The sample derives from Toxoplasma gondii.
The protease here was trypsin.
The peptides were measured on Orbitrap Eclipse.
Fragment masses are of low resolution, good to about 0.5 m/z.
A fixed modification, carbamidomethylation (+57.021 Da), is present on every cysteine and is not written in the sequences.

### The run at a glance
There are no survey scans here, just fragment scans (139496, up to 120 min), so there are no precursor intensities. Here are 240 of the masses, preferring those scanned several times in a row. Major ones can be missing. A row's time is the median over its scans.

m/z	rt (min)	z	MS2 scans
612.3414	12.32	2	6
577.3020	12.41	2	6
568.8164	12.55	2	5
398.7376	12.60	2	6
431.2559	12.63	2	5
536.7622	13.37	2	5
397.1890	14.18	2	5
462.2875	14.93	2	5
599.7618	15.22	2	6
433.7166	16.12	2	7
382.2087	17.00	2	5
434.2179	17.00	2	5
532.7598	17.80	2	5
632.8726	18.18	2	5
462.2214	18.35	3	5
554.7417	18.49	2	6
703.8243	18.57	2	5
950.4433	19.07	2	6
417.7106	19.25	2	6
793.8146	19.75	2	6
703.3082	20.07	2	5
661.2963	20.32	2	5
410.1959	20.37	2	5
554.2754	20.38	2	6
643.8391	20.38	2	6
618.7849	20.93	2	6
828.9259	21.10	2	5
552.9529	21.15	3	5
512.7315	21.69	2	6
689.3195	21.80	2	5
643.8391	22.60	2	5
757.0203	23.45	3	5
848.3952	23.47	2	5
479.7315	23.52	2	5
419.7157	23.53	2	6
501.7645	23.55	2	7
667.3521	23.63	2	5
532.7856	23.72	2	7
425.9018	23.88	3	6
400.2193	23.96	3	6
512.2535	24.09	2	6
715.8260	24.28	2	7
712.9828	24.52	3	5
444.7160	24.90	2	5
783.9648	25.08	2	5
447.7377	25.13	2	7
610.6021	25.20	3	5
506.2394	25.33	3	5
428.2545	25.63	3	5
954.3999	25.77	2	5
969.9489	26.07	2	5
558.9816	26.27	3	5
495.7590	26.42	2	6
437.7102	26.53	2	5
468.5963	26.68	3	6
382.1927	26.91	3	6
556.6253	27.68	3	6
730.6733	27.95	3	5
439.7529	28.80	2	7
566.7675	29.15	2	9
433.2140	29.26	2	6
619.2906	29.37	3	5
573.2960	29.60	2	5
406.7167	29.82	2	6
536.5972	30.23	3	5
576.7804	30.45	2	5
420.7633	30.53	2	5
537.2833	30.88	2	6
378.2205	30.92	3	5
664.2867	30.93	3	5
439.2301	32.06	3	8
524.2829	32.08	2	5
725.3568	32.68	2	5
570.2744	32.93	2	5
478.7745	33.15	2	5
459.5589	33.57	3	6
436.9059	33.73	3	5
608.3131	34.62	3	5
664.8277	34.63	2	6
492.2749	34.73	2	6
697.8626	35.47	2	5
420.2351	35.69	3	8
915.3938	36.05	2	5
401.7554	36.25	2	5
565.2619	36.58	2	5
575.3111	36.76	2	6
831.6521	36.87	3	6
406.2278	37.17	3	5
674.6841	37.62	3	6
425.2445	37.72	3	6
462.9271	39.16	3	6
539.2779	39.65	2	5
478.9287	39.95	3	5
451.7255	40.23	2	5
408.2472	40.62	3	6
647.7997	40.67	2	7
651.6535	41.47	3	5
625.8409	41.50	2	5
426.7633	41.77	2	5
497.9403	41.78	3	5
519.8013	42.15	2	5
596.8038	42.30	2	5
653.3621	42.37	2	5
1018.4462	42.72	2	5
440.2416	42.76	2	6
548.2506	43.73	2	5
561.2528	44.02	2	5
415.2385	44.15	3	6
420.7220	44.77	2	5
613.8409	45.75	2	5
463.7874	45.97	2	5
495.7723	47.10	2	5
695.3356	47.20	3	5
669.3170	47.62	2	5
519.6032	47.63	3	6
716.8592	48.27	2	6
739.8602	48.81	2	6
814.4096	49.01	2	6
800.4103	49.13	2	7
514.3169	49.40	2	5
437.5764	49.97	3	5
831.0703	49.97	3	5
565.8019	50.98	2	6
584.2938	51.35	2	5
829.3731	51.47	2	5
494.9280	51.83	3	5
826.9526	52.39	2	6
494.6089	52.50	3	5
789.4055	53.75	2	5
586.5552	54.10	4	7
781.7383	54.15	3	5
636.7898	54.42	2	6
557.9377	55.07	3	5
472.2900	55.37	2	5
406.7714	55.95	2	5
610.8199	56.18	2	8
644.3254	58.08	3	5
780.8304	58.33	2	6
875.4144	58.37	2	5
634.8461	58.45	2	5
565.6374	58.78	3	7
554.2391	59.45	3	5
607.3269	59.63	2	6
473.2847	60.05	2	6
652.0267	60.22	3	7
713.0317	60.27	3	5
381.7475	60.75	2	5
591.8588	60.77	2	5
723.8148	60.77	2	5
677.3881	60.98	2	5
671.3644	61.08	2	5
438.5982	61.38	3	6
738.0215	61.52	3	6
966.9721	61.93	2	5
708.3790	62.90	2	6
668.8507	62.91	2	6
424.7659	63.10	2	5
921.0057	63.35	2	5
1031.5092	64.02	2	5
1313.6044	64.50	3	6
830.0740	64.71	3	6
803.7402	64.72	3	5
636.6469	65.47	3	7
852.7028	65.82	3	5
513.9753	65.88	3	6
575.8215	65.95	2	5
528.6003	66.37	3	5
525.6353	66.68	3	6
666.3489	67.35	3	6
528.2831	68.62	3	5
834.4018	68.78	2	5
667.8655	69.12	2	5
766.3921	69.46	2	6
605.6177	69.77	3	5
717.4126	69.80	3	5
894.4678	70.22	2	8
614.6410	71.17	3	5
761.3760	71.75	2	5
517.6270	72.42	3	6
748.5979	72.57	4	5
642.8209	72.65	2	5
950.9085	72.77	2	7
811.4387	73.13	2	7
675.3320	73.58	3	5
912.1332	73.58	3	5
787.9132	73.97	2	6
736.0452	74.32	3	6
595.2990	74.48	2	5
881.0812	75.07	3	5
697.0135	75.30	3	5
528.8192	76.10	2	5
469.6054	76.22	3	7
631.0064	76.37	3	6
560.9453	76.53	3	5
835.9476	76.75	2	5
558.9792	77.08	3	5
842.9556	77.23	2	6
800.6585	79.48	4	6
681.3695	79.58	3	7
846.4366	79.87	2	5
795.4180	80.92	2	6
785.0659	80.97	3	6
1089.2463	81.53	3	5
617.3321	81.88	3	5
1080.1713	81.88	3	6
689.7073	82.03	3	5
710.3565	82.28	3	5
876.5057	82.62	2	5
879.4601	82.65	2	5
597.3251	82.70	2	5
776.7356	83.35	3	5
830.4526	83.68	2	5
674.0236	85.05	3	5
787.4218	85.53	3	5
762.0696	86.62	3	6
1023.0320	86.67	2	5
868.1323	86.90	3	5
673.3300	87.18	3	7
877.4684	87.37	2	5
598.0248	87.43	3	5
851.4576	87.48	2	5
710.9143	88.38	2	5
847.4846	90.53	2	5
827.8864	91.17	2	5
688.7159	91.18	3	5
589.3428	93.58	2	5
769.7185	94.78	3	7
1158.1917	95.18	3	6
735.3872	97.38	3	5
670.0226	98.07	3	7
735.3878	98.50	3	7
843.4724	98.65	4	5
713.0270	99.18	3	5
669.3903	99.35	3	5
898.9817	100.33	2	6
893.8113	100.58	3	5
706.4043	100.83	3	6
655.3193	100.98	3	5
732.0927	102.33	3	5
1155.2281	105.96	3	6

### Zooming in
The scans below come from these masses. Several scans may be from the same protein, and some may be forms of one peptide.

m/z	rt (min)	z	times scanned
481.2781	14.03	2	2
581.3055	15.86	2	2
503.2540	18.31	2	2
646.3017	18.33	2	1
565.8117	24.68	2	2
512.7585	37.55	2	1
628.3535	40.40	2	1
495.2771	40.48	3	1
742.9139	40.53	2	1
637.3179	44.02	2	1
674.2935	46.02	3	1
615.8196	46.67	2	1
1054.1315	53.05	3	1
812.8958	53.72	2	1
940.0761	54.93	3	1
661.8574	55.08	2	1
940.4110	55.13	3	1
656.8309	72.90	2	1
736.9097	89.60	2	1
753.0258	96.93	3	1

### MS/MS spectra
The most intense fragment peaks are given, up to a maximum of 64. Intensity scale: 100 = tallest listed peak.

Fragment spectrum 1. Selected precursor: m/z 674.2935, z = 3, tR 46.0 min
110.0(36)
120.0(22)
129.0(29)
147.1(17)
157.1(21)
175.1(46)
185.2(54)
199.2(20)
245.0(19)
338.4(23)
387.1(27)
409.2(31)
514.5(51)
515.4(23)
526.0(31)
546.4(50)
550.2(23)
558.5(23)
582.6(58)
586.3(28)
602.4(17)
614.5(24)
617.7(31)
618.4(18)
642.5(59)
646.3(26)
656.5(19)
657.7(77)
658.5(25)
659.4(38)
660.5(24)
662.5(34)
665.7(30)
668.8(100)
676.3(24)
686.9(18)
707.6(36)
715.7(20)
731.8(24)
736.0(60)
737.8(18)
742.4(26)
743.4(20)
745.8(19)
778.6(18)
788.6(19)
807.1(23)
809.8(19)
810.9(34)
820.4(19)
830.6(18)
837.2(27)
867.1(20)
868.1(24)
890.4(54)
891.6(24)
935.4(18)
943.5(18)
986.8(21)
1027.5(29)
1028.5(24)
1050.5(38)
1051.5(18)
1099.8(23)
Ions assigned: {"110.0": "immonium H", "120.0": "immonium F", "157.1": "y1-H2O", "175.1": "y1", "387.1": "b3-NH3", "514.5": "y8++", "614.5": "y10++", "646.3": "y5", "657.7": "y11++", "707.6": "y12++", "736.0": "y13++", "745.8": "b13++", "809.8": "y14++", "867.1": "y15++", "890.4": "y7", "891.6": "y7 iso1", "1027.5": "y8", "1028.5": "y8 iso1"}
Best hit: QCDFGVSSLHDEDVQER (0.99)
Protein: ubiquitinyl hydrolase 1 (TGME49_288510, S8G806)

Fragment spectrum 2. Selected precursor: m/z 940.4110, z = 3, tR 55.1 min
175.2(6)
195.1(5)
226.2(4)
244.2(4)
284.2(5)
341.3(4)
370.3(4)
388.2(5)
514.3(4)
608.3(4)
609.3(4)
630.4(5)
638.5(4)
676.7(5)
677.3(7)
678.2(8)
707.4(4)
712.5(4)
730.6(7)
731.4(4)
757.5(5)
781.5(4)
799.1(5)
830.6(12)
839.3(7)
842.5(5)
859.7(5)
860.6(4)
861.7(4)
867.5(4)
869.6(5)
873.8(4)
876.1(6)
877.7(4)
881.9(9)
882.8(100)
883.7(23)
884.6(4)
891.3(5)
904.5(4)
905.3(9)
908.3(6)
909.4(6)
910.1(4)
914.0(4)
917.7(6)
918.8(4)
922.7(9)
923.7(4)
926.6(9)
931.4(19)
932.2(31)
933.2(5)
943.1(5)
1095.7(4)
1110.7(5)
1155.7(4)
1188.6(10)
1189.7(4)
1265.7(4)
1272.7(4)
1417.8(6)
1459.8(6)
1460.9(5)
Ions assigned: {"175.2": "y1", "370.3": "b3-H2O", "388.2": "b3", "630.4": "b5", "638.5": "y11++", "730.6": "y13++", "757.5": "y6", "904.5": "y16++", "917.7": "y7", "918.8": "y7 iso1", "922.7": "b8-H2O", "923.7": "b8-H2O iso1", "931.4": "y17-H2O++ or y17-NH3++", "1188.6": "y10", "1189.7": "y10 iso1", "1459.8": "y13", "1460.9": "y13 iso1"}
Best hit: EEEIEPNVASNM(+15.99)PSSPSSCPENELR with an M+1 precursor (0.85)
Protein: Phosphatidyl serine synthase (TGME49_261480, S8F7P5)

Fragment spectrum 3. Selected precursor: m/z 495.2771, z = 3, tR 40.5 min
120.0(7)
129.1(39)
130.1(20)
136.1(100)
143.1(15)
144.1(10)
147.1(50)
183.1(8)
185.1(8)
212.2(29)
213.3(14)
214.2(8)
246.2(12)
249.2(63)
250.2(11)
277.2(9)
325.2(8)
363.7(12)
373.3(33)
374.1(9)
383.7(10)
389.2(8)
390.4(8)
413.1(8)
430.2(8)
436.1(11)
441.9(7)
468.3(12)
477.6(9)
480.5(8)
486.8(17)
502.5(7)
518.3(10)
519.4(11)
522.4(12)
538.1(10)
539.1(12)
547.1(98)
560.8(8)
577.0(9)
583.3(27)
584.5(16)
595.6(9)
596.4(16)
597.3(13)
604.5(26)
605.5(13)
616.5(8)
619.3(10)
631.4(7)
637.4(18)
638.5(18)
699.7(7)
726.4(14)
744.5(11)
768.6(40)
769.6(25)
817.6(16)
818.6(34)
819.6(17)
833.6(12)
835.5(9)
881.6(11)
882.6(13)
Ions assigned: {"129.1": "y1-H2O", "136.1": "immonium Y", "147.1": "y1", "249.2": "a2", "277.2": "b2", "373.3": "y3", "374.1": "y3 iso1", "468.3": "y4-H2O", "547.1": "y10++", "583.3": "y5", "604.5": "y11++", "768.6": "y7", "769.6": "y7 iso1", "881.6": "y8"}
Best hit: YIDPNLGKPLPEK (0.99)
Protein: Phosphatidyl serine synthase (TGME49_261480, S8F7P5)

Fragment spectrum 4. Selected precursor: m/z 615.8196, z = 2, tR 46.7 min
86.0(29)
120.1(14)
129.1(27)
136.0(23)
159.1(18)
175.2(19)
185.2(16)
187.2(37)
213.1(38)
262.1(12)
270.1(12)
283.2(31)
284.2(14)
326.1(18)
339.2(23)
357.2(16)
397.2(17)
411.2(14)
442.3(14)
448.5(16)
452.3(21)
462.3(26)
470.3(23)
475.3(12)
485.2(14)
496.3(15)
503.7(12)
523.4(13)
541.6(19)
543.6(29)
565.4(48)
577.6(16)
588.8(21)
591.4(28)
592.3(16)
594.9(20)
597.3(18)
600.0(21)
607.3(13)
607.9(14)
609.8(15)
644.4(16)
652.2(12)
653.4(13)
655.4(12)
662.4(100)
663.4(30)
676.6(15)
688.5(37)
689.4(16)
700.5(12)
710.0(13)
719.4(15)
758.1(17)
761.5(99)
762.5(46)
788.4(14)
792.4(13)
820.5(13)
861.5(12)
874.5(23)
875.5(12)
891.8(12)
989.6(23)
Ions assigned: {"86.0": "immonium L/I", "175.2": "y1", "262.1": "y2", "339.2": "b4-H2O", "357.2": "b4", "442.3": "a5", "452.3": "b5-H2O", "462.3": "y4", "470.3": "b5", "591.4": "y5", "644.4": "y6-H2O", "662.4": "y6", "663.4": "y6 iso1", "761.5": "y7", "762.5": "y7 iso1", "874.5": "y8", "875.5": "y8 iso1", "989.6": "y9"}
Best hit: SGPDLVAESISR (0.99)
Protein: ubiquitinyl hydrolase 1 (TGME49_288510, S8G806)

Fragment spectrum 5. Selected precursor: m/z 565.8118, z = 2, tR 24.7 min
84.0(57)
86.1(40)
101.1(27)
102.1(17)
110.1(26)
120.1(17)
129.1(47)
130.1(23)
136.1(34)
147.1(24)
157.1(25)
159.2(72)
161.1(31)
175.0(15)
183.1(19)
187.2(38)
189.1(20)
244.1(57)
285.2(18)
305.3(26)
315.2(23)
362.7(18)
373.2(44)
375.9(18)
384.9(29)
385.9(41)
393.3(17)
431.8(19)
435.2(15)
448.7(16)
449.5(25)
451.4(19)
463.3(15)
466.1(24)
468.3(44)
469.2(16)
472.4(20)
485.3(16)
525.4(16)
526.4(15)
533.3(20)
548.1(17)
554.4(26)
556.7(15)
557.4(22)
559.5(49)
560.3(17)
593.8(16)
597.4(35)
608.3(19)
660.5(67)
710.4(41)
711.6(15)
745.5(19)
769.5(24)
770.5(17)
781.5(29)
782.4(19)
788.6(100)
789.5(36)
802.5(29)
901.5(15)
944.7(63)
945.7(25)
Ions assigned: {"159.2": "a2", "175.0": "y1", "187.2": "b2", "244.1": "b3", "315.2": "a4", "373.2": "y3", "472.4": "y4", "554.4": "b6-H2O", "559.5": "y5", "660.5": "y6", "788.6": "y7", "789.5": "y7 iso1", "944.7": "y9", "945.7": "y9 iso1"}
Best hit: SVGVQTSVPTR (0.99)
Protein: Phosphatidyl serine synthase (TGME49_261480, S8F7P5)

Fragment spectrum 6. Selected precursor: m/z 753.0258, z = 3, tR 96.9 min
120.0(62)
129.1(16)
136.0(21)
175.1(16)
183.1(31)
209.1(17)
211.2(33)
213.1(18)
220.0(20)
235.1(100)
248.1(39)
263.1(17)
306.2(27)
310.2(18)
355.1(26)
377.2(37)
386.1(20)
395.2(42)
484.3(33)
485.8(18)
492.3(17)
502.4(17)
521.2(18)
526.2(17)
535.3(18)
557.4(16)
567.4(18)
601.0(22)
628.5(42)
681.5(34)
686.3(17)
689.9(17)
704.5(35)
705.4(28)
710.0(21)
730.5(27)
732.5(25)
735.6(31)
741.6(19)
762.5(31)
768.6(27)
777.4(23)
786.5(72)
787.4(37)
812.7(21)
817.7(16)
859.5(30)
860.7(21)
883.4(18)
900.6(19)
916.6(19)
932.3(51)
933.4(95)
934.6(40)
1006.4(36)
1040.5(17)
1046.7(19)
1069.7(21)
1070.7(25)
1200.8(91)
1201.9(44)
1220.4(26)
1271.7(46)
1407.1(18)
Ions assigned: {"120.0": "immonium F", "129.1": "y1-H2O", "220.0": "a2", "248.1": "b2", "355.1": "y3", "377.2": "b3-H2O", "395.2": "b3", "492.3": "b4", "557.4": "y5", "567.4": "y11++", "628.5": "y6", "768.6": "y15-H2O++ or y8-H2O", "777.4": "y15++", "786.5": "y8", "787.4": "y8 iso1", "883.4": "y17++", "932.3": "y18++", "933.4": "y9", "934.6": "y9 iso1", "1046.7": "y10"}
Best hit: CSFPLVFDASSLFGTASDHAK (0.99)
Protein: ubiquitinyl hydrolase 1 (TGME49_288510, S8G806)

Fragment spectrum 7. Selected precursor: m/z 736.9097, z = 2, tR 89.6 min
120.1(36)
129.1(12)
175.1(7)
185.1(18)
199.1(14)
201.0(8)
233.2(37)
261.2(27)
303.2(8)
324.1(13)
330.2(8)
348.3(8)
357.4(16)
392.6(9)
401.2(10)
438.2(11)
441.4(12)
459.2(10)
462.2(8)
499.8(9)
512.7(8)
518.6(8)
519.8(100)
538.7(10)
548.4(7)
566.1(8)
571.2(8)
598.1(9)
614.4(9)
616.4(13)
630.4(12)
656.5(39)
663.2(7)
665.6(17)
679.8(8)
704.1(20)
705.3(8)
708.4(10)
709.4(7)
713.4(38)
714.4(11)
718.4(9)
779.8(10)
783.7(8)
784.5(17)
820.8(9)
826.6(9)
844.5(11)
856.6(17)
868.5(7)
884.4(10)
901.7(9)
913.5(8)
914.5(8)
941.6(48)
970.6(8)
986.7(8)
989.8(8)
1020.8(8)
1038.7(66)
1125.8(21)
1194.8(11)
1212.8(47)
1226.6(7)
Ions assigned: {"233.2": "a2", "261.2": "b2", "330.2": "b3-H2O", "348.3": "b3", "519.8": "y9++", "598.1": "y11-H2O++", "826.6": "y7-H2O", "844.5": "y7", "941.6": "y8", "1020.8": "y9-H2O", "1038.7": "y9", "1125.8": "y10", "1194.8": "y11-H2O", "1212.8": "y11"}
Best hit: FLSSPPSLQDLLR (0.99)
Protein: ubiquitinyl hydrolase 1 (TGME49_288510, S8G806)

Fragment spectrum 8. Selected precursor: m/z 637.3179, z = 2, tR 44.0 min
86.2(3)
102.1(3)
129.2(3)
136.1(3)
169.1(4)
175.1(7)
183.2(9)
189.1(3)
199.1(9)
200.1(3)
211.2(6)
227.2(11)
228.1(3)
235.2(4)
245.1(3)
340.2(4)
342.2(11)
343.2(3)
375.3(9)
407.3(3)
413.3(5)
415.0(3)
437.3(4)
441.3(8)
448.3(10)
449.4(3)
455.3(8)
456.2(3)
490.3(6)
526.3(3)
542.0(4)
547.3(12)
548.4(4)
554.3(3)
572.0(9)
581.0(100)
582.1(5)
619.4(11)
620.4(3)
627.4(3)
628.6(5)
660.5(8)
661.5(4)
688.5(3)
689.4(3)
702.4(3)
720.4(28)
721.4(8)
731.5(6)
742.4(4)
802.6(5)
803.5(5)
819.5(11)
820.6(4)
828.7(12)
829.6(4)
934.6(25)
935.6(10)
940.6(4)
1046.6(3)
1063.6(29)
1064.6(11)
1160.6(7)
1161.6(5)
Ions assigned: {"175.1": "y1", "183.2": "a2", "211.2": "b2", "340.2": "b3", "375.3": "y3", "437.3": "b4-H2O", "455.3": "b4", "456.2": "b4 iso1", "490.3": "y4", "526.3": "a5", "554.3": "b5", "572.0": "y10-H2O++", "581.0": "y10++", "619.4": "y5", "620.4": "y5 iso1", "627.4": "a6", "628.6": "p-H2O++", "702.4": "y6-H2O", "720.4": "y6", "721.4": "y6 iso1", "819.5": "y7", "820.6": "y7 iso1", "934.6": "y8", "935.6": "y8 iso1", "1046.6": "y9-NH3", "1063.6": "y9", "1064.6": "y9 iso1", "1160.6": "y10", "1161.6": "y10 iso1"}
Best hit: LPEDVTEDSLR (0.99)
Protein: RNA recognition motif-containing protein (TGME49_223930, A0A125YNA1)

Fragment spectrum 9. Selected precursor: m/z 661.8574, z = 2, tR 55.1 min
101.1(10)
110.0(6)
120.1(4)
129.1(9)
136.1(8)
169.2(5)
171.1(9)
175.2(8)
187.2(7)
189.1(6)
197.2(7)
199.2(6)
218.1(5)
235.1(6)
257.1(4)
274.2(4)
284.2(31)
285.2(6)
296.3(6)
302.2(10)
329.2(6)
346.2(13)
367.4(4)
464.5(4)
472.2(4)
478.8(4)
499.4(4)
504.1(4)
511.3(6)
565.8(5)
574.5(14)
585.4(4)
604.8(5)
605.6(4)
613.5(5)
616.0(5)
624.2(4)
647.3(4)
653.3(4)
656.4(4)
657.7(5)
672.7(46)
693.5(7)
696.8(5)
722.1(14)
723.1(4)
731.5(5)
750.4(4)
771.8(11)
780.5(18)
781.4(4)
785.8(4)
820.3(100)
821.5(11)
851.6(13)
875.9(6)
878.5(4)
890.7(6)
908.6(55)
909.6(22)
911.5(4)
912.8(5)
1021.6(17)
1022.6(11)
Ions assigned: {"171.1": "b2-H2O", "175.2": "y1", "284.2": "b3-H2O", "302.2": "b3", "511.3": "y10++", "693.5": "y6", "780.5": "y7", "781.4": "y7 iso1", "851.6": "y8", "908.6": "y9", "909.6": "y9 iso1", "1021.6": "y10", "1022.6": "y10 iso1"}
Best hit: STLLGASNASFVR (0.99)
Protein: ubiquitinyl hydrolase 1 (TGME49_288510, S8G806)

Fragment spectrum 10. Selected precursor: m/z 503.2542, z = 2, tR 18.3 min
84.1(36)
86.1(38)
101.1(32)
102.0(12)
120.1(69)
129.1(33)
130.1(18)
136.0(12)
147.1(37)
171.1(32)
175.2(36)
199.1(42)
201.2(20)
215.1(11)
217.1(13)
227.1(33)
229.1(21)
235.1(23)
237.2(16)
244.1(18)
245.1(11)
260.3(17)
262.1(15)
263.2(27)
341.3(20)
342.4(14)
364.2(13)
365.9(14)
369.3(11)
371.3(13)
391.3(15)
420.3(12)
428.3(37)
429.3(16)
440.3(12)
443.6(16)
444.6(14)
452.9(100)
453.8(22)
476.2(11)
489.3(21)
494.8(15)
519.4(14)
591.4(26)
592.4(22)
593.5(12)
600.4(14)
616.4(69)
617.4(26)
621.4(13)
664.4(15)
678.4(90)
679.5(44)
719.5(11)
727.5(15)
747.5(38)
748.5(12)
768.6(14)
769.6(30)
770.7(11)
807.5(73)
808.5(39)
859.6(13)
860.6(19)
Ions assigned: {"171.1": "a2", "175.2": "y1", "199.1": "b2", "371.3": "y3", "428.3": "y4", "452.9": "y8++", "591.4": "y5", "678.4": "y6", "679.5": "y6 iso1", "807.5": "y7", "808.5": "y7 iso1"}
Best hit: TPESYGPVR (0.99)
Protein: RNA recognition motif-containing protein (TGME49_223930, A0A125YNA1)

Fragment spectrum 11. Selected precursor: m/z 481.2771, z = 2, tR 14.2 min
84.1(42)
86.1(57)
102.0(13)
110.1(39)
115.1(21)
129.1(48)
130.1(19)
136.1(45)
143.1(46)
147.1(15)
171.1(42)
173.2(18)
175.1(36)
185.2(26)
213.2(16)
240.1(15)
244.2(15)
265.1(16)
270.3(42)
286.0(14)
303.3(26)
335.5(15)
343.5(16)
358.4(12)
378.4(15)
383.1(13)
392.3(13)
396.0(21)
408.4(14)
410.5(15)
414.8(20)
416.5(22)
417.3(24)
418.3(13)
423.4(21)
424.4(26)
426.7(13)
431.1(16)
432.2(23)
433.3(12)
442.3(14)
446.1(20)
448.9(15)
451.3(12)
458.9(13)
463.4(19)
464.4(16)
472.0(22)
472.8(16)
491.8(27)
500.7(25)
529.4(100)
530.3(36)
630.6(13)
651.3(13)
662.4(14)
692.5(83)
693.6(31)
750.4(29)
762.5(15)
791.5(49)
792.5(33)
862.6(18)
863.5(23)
Ions assigned: {"136.1": "immonium Y", "143.1": "a2", "171.1": "b2", "175.1": "y1", "270.3": "b3", "303.3": "y2", "432.2": "y3", "529.4": "y4", "692.5": "y5", "693.6": "y5 iso1", "791.5": "y6", "792.5": "y6 iso1", "862.6": "y7"}
Best hit: VAVYPEKR (0.99)
Protein: RNA recognition motif-containing protein (TGME49_223930, A0A125YNA1)

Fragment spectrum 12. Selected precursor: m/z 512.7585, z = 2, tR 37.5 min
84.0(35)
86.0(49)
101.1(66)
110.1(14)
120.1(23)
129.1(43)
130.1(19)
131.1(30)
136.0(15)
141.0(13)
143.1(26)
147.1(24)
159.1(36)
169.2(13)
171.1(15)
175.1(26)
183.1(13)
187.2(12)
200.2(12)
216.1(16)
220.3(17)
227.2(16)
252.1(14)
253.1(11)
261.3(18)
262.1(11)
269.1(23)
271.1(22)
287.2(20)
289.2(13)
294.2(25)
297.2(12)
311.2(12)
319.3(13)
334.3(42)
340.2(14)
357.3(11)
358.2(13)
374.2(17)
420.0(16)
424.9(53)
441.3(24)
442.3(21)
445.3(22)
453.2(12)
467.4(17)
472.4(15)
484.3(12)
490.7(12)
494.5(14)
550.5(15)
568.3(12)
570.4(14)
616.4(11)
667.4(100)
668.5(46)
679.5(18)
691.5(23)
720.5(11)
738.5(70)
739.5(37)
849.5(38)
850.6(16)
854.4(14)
Ions assigned: {"120.1": "immonium F", "129.1": "y1-H2O", "131.1": "a2", "141.0": "b2-H2O", "147.1": "y1", "159.1": "b2", "269.1": "b3-H2O", "287.2": "b3", "294.2": "y2", "334.3": "y5++", "340.2": "b4-H2O", "358.2": "b4", "441.3": "y3", "570.4": "y4", "667.4": "y5", "668.5": "y5 iso1", "738.5": "y6", "739.5": "y6 iso1"}
Best hit: ASQAPEFFK (0.99)
Protein: Phosphatidyl serine synthase (TGME49_261480, S8F7P5)

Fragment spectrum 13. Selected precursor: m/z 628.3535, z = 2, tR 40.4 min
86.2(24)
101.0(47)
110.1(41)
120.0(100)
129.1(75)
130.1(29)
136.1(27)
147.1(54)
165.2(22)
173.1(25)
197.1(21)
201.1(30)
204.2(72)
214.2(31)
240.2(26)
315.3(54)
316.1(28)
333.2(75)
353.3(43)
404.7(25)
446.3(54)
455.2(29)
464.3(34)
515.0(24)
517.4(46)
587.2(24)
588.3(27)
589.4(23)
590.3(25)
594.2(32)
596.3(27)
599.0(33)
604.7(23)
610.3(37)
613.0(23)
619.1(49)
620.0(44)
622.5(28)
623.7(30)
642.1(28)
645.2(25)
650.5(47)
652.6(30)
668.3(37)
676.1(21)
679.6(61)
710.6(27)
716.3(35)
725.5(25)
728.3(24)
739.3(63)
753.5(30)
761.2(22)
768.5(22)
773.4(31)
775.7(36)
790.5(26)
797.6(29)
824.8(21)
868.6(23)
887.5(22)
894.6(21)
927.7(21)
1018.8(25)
Ions assigned: {"86.2": "immonium L/I", "101.0": "a1", "129.1": "y1-H2O", "147.1": "y1", "214.2": "a2", "353.3": "b3-NH3", "446.3": "y4", "455.2": "a4", "517.4": "y5", "619.1": "p-H2O++", "645.2": "y6", "739.3": "b6", "773.4": "y7", "868.6": "y8-H2O"}
Best hit: QLQLQQAALDK (0.90) or QLQLQQALADK (0.05)
Protein: ubiquitinyl hydrolase 1 (TGME49_288510, S8G806)

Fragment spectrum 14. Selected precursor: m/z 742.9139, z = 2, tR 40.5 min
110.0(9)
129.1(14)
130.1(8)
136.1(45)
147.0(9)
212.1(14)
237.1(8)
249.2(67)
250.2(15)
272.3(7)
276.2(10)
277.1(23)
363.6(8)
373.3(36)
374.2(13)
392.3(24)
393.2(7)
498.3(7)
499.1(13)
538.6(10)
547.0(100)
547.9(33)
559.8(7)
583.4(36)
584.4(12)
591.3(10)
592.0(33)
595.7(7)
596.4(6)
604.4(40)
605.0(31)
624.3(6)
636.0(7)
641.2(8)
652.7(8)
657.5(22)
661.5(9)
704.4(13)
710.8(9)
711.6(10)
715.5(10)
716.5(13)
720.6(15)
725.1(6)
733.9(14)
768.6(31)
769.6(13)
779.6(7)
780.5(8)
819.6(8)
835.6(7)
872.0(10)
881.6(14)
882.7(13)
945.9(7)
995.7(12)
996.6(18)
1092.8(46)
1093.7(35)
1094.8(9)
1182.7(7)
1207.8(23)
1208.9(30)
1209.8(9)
Ions assigned: {"129.1": "y1-H2O", "249.2": "a2", "276.2": "y2", "277.1": "b2", "373.3": "y3", "392.3": "b3", "393.2": "b3 iso1", "498.3": "y9++", "547.0": "y10++", "583.4": "y5", "584.4": "y5 iso1", "604.4": "y11++", "711.6": "y6", "716.5": "b6", "768.6": "y7", "769.6": "y7 iso1", "881.6": "y8", "995.7": "y9", "1092.8": "y10", "1093.7": "y10 iso1", "1207.8": "y11"}
Best hit: YIDPNLGKPLPEK with an M+1 precursor (0.99)
Protein: Phosphatidyl serine synthase (TGME49_261480, S8F7P5)

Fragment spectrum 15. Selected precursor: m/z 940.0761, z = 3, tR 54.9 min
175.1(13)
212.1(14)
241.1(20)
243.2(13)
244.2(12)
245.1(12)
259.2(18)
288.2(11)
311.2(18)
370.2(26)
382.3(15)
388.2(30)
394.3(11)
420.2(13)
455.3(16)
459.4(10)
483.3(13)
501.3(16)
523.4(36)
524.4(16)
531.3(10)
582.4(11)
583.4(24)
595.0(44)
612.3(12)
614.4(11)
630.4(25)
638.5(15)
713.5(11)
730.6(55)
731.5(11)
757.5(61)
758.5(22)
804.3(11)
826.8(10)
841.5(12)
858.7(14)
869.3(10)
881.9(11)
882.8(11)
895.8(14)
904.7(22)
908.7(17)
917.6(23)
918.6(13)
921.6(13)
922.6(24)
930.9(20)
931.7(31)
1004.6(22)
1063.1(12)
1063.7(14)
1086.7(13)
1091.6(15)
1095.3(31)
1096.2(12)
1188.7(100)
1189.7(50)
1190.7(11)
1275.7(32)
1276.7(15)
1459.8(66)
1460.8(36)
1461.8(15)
Ions assigned: {"175.1": "y1", "241.1": "b2-H2O", "259.2": "b2", "288.2": "y2", "370.2": "b3-H2O", "388.2": "b3", "459.4": "y7++", "483.3": "b4-H2O", "501.3": "b4", "531.3": "y4", "595.0": "y10++", "612.3": "b5-H2O", "630.4": "b5", "638.5": "y11++", "730.6": "y13++", "757.5": "y6", "758.5": "y6 iso1", "804.3": "y14++", "841.5": "b7", "904.7": "y16++", "917.6": "y7", "918.6": "y7 iso1", "922.6": "b8-H2O", "1004.6": "y8", "1091.6": "y9", "1095.3": "y20++", "1188.7": "y10", "1189.7": "y10 iso1", "1275.7": "y11", "1276.7": "y11 iso1", "1459.8": "y13", "1460.8": "y13 iso1"}
Best hit: EEEIEPNVASNM(+15.99)PSSPSSCPENELR (0.99)
Protein: Phosphatidyl serine synthase (TGME49_261480, S8F7P5)

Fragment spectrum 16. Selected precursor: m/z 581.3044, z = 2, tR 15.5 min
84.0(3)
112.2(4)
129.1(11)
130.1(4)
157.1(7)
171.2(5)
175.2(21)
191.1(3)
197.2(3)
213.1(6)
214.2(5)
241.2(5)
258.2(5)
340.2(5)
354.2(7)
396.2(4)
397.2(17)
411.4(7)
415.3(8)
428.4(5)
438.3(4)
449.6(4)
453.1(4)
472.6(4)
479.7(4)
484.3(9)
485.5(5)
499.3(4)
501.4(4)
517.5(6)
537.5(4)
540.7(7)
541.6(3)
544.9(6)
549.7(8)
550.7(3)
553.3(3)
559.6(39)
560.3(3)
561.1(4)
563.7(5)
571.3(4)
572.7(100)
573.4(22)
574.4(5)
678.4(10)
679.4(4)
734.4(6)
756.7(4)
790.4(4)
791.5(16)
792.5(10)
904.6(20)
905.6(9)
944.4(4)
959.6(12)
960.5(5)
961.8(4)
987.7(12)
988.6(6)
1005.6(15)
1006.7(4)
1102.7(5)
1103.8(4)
Against scan 10, the neutral mass is about 156.10 Da heavier. Recurring here: that scan's y1, y4 and y6.
Ions assigned: {"129.1": "a1", "175.2": "y1", "241.2": "b2-NH3", "258.2": "b2", "354.2": "y3-NH3", "411.4": "y4-NH3", "428.4": "y4", "484.3": "b4", "553.3": "b5-H2O", "571.3": "b5", "572.7": "p-H2O++", "678.4": "y6", "679.4": "y6 iso1", "734.4": "b6", "790.4": "y7-NH3", "791.5": "b7", "792.5": "b7 iso1", "904.6": "y8", "905.6": "y8 iso1", "959.6": "a9", "987.7": "b9", "1005.6": "y9", "1006.7": "y9 iso1"}
Best hit: RTPESYGPVR (0.99)
Protein: RNA recognition motif-containing protein (TGME49_223930, A0A125YNA1)

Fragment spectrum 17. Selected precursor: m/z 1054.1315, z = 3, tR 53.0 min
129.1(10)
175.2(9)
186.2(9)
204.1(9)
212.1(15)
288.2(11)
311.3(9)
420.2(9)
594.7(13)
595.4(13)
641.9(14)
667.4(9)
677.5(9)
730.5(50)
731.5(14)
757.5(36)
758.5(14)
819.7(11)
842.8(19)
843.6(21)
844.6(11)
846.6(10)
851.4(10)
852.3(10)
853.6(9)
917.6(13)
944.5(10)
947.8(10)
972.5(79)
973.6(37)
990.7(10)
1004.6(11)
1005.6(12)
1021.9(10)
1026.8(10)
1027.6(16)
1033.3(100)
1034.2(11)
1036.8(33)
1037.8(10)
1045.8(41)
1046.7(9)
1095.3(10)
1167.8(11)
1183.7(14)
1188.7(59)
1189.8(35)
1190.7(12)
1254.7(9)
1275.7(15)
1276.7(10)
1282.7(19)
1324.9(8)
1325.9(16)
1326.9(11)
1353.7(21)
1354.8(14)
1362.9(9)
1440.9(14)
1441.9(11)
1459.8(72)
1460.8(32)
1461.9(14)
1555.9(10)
Against scan 15, this peptide measures about 342.17 Da heavier. Recurring here: scan 15's y2, y6, y7, y8, y10, y11, y13 and y20++. Shifted by that mass: that scan's b4 to 843.6 (b7 here), b5 to 972.5 (b8 here), b7 to 1183.7 (b10 here).
Ions assigned: {"175.2": "y1", "288.2": "y2", "641.9": "b11++", "677.5": "b12++", "730.5": "b6 or y13++", "757.5": "y6", "758.5": "y6 iso1", "843.6": "b7", "844.6": "b7 iso1", "851.4": "b15++", "917.6": "y7", "944.5": "a8", "972.5": "b8", "973.6": "b8 iso1", "1004.6": "y8", "1026.8": "b19-H2O++", "1095.3": "y20++", "1183.7": "b10", "1188.7": "y10", "1189.8": "y10 iso1", "1254.7": "a11", "1275.7": "y11", "1276.7": "y11 iso1", "1282.7": "b11", "1353.7": "b12", "1354.8": "b12 iso1", "1362.9": "y12", "1459.8": "y13", "1460.8": "y13 iso1"}
Best hit: DAREEEIEPNVASNM(+15.99)PSSPSSCPENELR (0.99)
Protein: Phosphatidyl serine synthase (TGME49_261480, S8F7P5)

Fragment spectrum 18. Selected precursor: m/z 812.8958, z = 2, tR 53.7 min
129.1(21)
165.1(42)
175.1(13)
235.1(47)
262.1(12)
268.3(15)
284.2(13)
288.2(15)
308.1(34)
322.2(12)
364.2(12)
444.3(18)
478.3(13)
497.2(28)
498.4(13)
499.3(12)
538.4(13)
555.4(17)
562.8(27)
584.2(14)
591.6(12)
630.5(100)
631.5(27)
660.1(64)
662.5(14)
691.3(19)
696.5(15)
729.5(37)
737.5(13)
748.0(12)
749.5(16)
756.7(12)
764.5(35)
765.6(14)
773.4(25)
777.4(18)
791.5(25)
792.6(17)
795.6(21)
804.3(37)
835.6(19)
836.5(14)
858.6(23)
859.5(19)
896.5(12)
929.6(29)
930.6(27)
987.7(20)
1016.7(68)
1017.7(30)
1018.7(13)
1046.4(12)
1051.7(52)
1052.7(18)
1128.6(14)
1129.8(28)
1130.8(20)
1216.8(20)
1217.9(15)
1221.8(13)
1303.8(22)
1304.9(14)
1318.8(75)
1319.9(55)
Ions assigned: {"175.1": "y1", "235.1": "b2", "322.2": "b3", "478.3": "b5-H2O", "630.5": "y6", "631.5": "y6 iso1", "729.5": "y7", "749.5": "b8-H2O", "804.3": "p-H2O++", "858.6": "y8", "896.5": "b9", "929.6": "y9", "1016.7": "y10", "1017.7": "y10 iso1", "1129.8": "y11", "1130.8": "y11 iso1", "1216.8": "y12", "1217.9": "y12 iso1", "1303.8": "y13", "1304.9": "y13 iso1"}
Best hit: M(+15.99)SSSSLSAEVPSLSAR (0.99)
Protein: Phosphatidyl serine synthase (TGME49_261480, S8F7P5)

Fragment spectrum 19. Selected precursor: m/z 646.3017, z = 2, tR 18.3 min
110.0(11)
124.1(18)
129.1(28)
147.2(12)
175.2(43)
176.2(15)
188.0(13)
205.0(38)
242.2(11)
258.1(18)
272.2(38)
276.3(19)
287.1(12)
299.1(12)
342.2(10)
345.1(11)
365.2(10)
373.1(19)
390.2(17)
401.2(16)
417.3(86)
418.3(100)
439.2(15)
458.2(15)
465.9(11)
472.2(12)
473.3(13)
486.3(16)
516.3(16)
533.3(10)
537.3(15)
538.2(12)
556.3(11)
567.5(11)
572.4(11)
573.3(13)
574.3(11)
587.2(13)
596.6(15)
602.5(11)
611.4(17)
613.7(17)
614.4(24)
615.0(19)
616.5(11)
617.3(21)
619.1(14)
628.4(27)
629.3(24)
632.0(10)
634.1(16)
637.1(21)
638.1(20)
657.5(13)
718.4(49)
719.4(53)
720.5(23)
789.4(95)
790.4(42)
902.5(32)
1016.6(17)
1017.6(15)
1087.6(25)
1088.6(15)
Ions assigned: {"175.2": "y1", "205.0": "b2", "258.1": "b3-H2O", "272.2": "y2", "373.1": "b4-NH3", "390.2": "b4", "401.2": "y3", "486.3": "b5-NH3", "516.3": "y4", "556.3": "b6-H2O", "617.3": "y5", "718.4": "y6", "789.4": "y7", "790.4": "y7 iso1", "902.5": "y8", "1016.6": "y9", "1087.6": "y10", "1088.6": "y10 iso1"}
Best hit: GM(+15.99)ANIATTDEPR (0.99)
Protein: ubiquitinyl hydrolase 1 (TGME49_288510, S8G806)

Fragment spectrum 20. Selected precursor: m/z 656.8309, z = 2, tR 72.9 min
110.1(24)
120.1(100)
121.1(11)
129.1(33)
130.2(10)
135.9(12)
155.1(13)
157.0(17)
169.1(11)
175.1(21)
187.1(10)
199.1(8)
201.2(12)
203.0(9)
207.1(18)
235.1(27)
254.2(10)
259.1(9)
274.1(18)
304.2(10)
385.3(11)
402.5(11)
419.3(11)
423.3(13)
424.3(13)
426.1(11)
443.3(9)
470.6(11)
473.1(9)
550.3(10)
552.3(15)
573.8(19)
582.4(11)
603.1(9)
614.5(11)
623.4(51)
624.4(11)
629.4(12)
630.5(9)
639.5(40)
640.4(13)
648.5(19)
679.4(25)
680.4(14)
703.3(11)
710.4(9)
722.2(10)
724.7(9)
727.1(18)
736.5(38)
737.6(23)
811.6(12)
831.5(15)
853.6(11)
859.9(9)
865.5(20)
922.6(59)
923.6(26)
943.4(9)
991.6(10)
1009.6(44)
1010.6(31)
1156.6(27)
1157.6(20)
Ions assigned: {"120.1": "immonium F", "129.1": "a2", "175.1": "y1", "304.2": "b3", "423.3": "y3", "552.3": "y4", "623.4": "y5", "624.4": "y5 iso1", "736.5": "y6", "737.6": "y6 iso1", "865.5": "y7", "922.6": "y8", "923.6": "y8 iso1", "1009.6": "y9", "1010.6": "y9 iso1", "1156.6": "y10", "1157.6": "y10 iso1"}
Best hit: GVFSGEIAEFTR (0.99)
Protein: ubiquitinyl hydrolase 1 (TGME49_288510, S8G806)

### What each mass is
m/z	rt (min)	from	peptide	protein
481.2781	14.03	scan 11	VAVYPEKR	RNA recognition motif-containing protein (A0A125YNA1)
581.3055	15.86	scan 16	RTPESYGPVR	RNA recognition motif-containing protein (A0A125YNA1)
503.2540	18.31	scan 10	TPESYGPVR	RNA recognition motif-containing protein (A0A125YNA1)
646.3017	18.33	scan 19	GM(+15.99)ANIATTDEPR	ubiquitinyl hydrolase 1 (S8G806)
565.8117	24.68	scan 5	SVGVQTSVPTR	Phosphatidyl serine synthase (S8F7P5)
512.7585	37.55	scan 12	ASQAPEFFK	Phosphatidyl serine synthase (S8F7P5)
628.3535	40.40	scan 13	QLQLQQAALDK	ubiquitinyl hydrolase 1 (S8G806)
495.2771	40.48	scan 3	YIDPNLGKPLPEK	Phosphatidyl serine synthase (S8F7P5)
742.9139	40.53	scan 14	YIDPNLGKPLPEK with an M+1 precursor	Phosphatidyl serine synthase (S8F7P5)
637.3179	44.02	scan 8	LPEDVTEDSLR	RNA recognition motif-containing protein (A0A125YNA1)
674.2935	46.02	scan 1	QCDFGVSSLHDEDVQER	ubiquitinyl hydrolase 1 (S8G806)
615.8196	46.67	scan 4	SGPDLVAESISR	ubiquitinyl hydrolase 1 (S8G806)
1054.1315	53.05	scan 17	DAREEEIEPNVASNM(+15.99)PSSPSSCPENELR	Phosphatidyl serine synthase (S8F7P5)
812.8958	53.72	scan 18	M(+15.99)SSSSLSAEVPSLSAR	Phosphatidyl serine synthase (S8F7P5)
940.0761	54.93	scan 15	EEEIEPNVASNM(+15.99)PSSPSSCPENELR	Phosphatidyl serine synthase (S8F7P5)
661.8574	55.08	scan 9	STLLGASNASFVR	ubiquitinyl hydrolase 1 (S8G806)
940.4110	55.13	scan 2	EEEIEPNVASNM(+15.99)PSSPSSCPENELR with an M+1 precursor	Phosphatidyl serine synthase (S8F7P5)
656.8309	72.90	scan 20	GVFSGEIAEFTR	ubiquitinyl hydrolase 1 (S8G806)
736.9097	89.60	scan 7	FLSSPPSLQDLLR	ubiquitinyl hydrolase 1 (S8G806)
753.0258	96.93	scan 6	CSFPLVFDASSLFGTASDHAK	ubiquitinyl hydrolase 1 (S8G806)

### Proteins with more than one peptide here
- Scans 1, 4, 6, 7, 9, 13, 19 and 20: 8 peptides of ubiquitinyl hydrolase 1 (TGME49_288510, S8G806). These scans cover residues 172-182, 249-265, 680-691, 721-733, 996-1016, 1048-1059, 1208-1219 and 1284-1296 of its 1328 residues.
- Scans 2, 3, 5, 12, 14, 15, 17 and 18: 6 peptides of Phosphatidyl serine synthase (TGME49_261480, S8F7P5). These scans cover residues 320-330, 339-347, 450-462, 586-613 and 788-803 of its 823 residues.
- Scans 8, 10, 11 and 16: 4 peptides of RNA recognition motif-containing protein (TGME49_223930, A0A125YNA1). These scans cover residues 73-83, 95-102 and 247-256 of its 382 residues.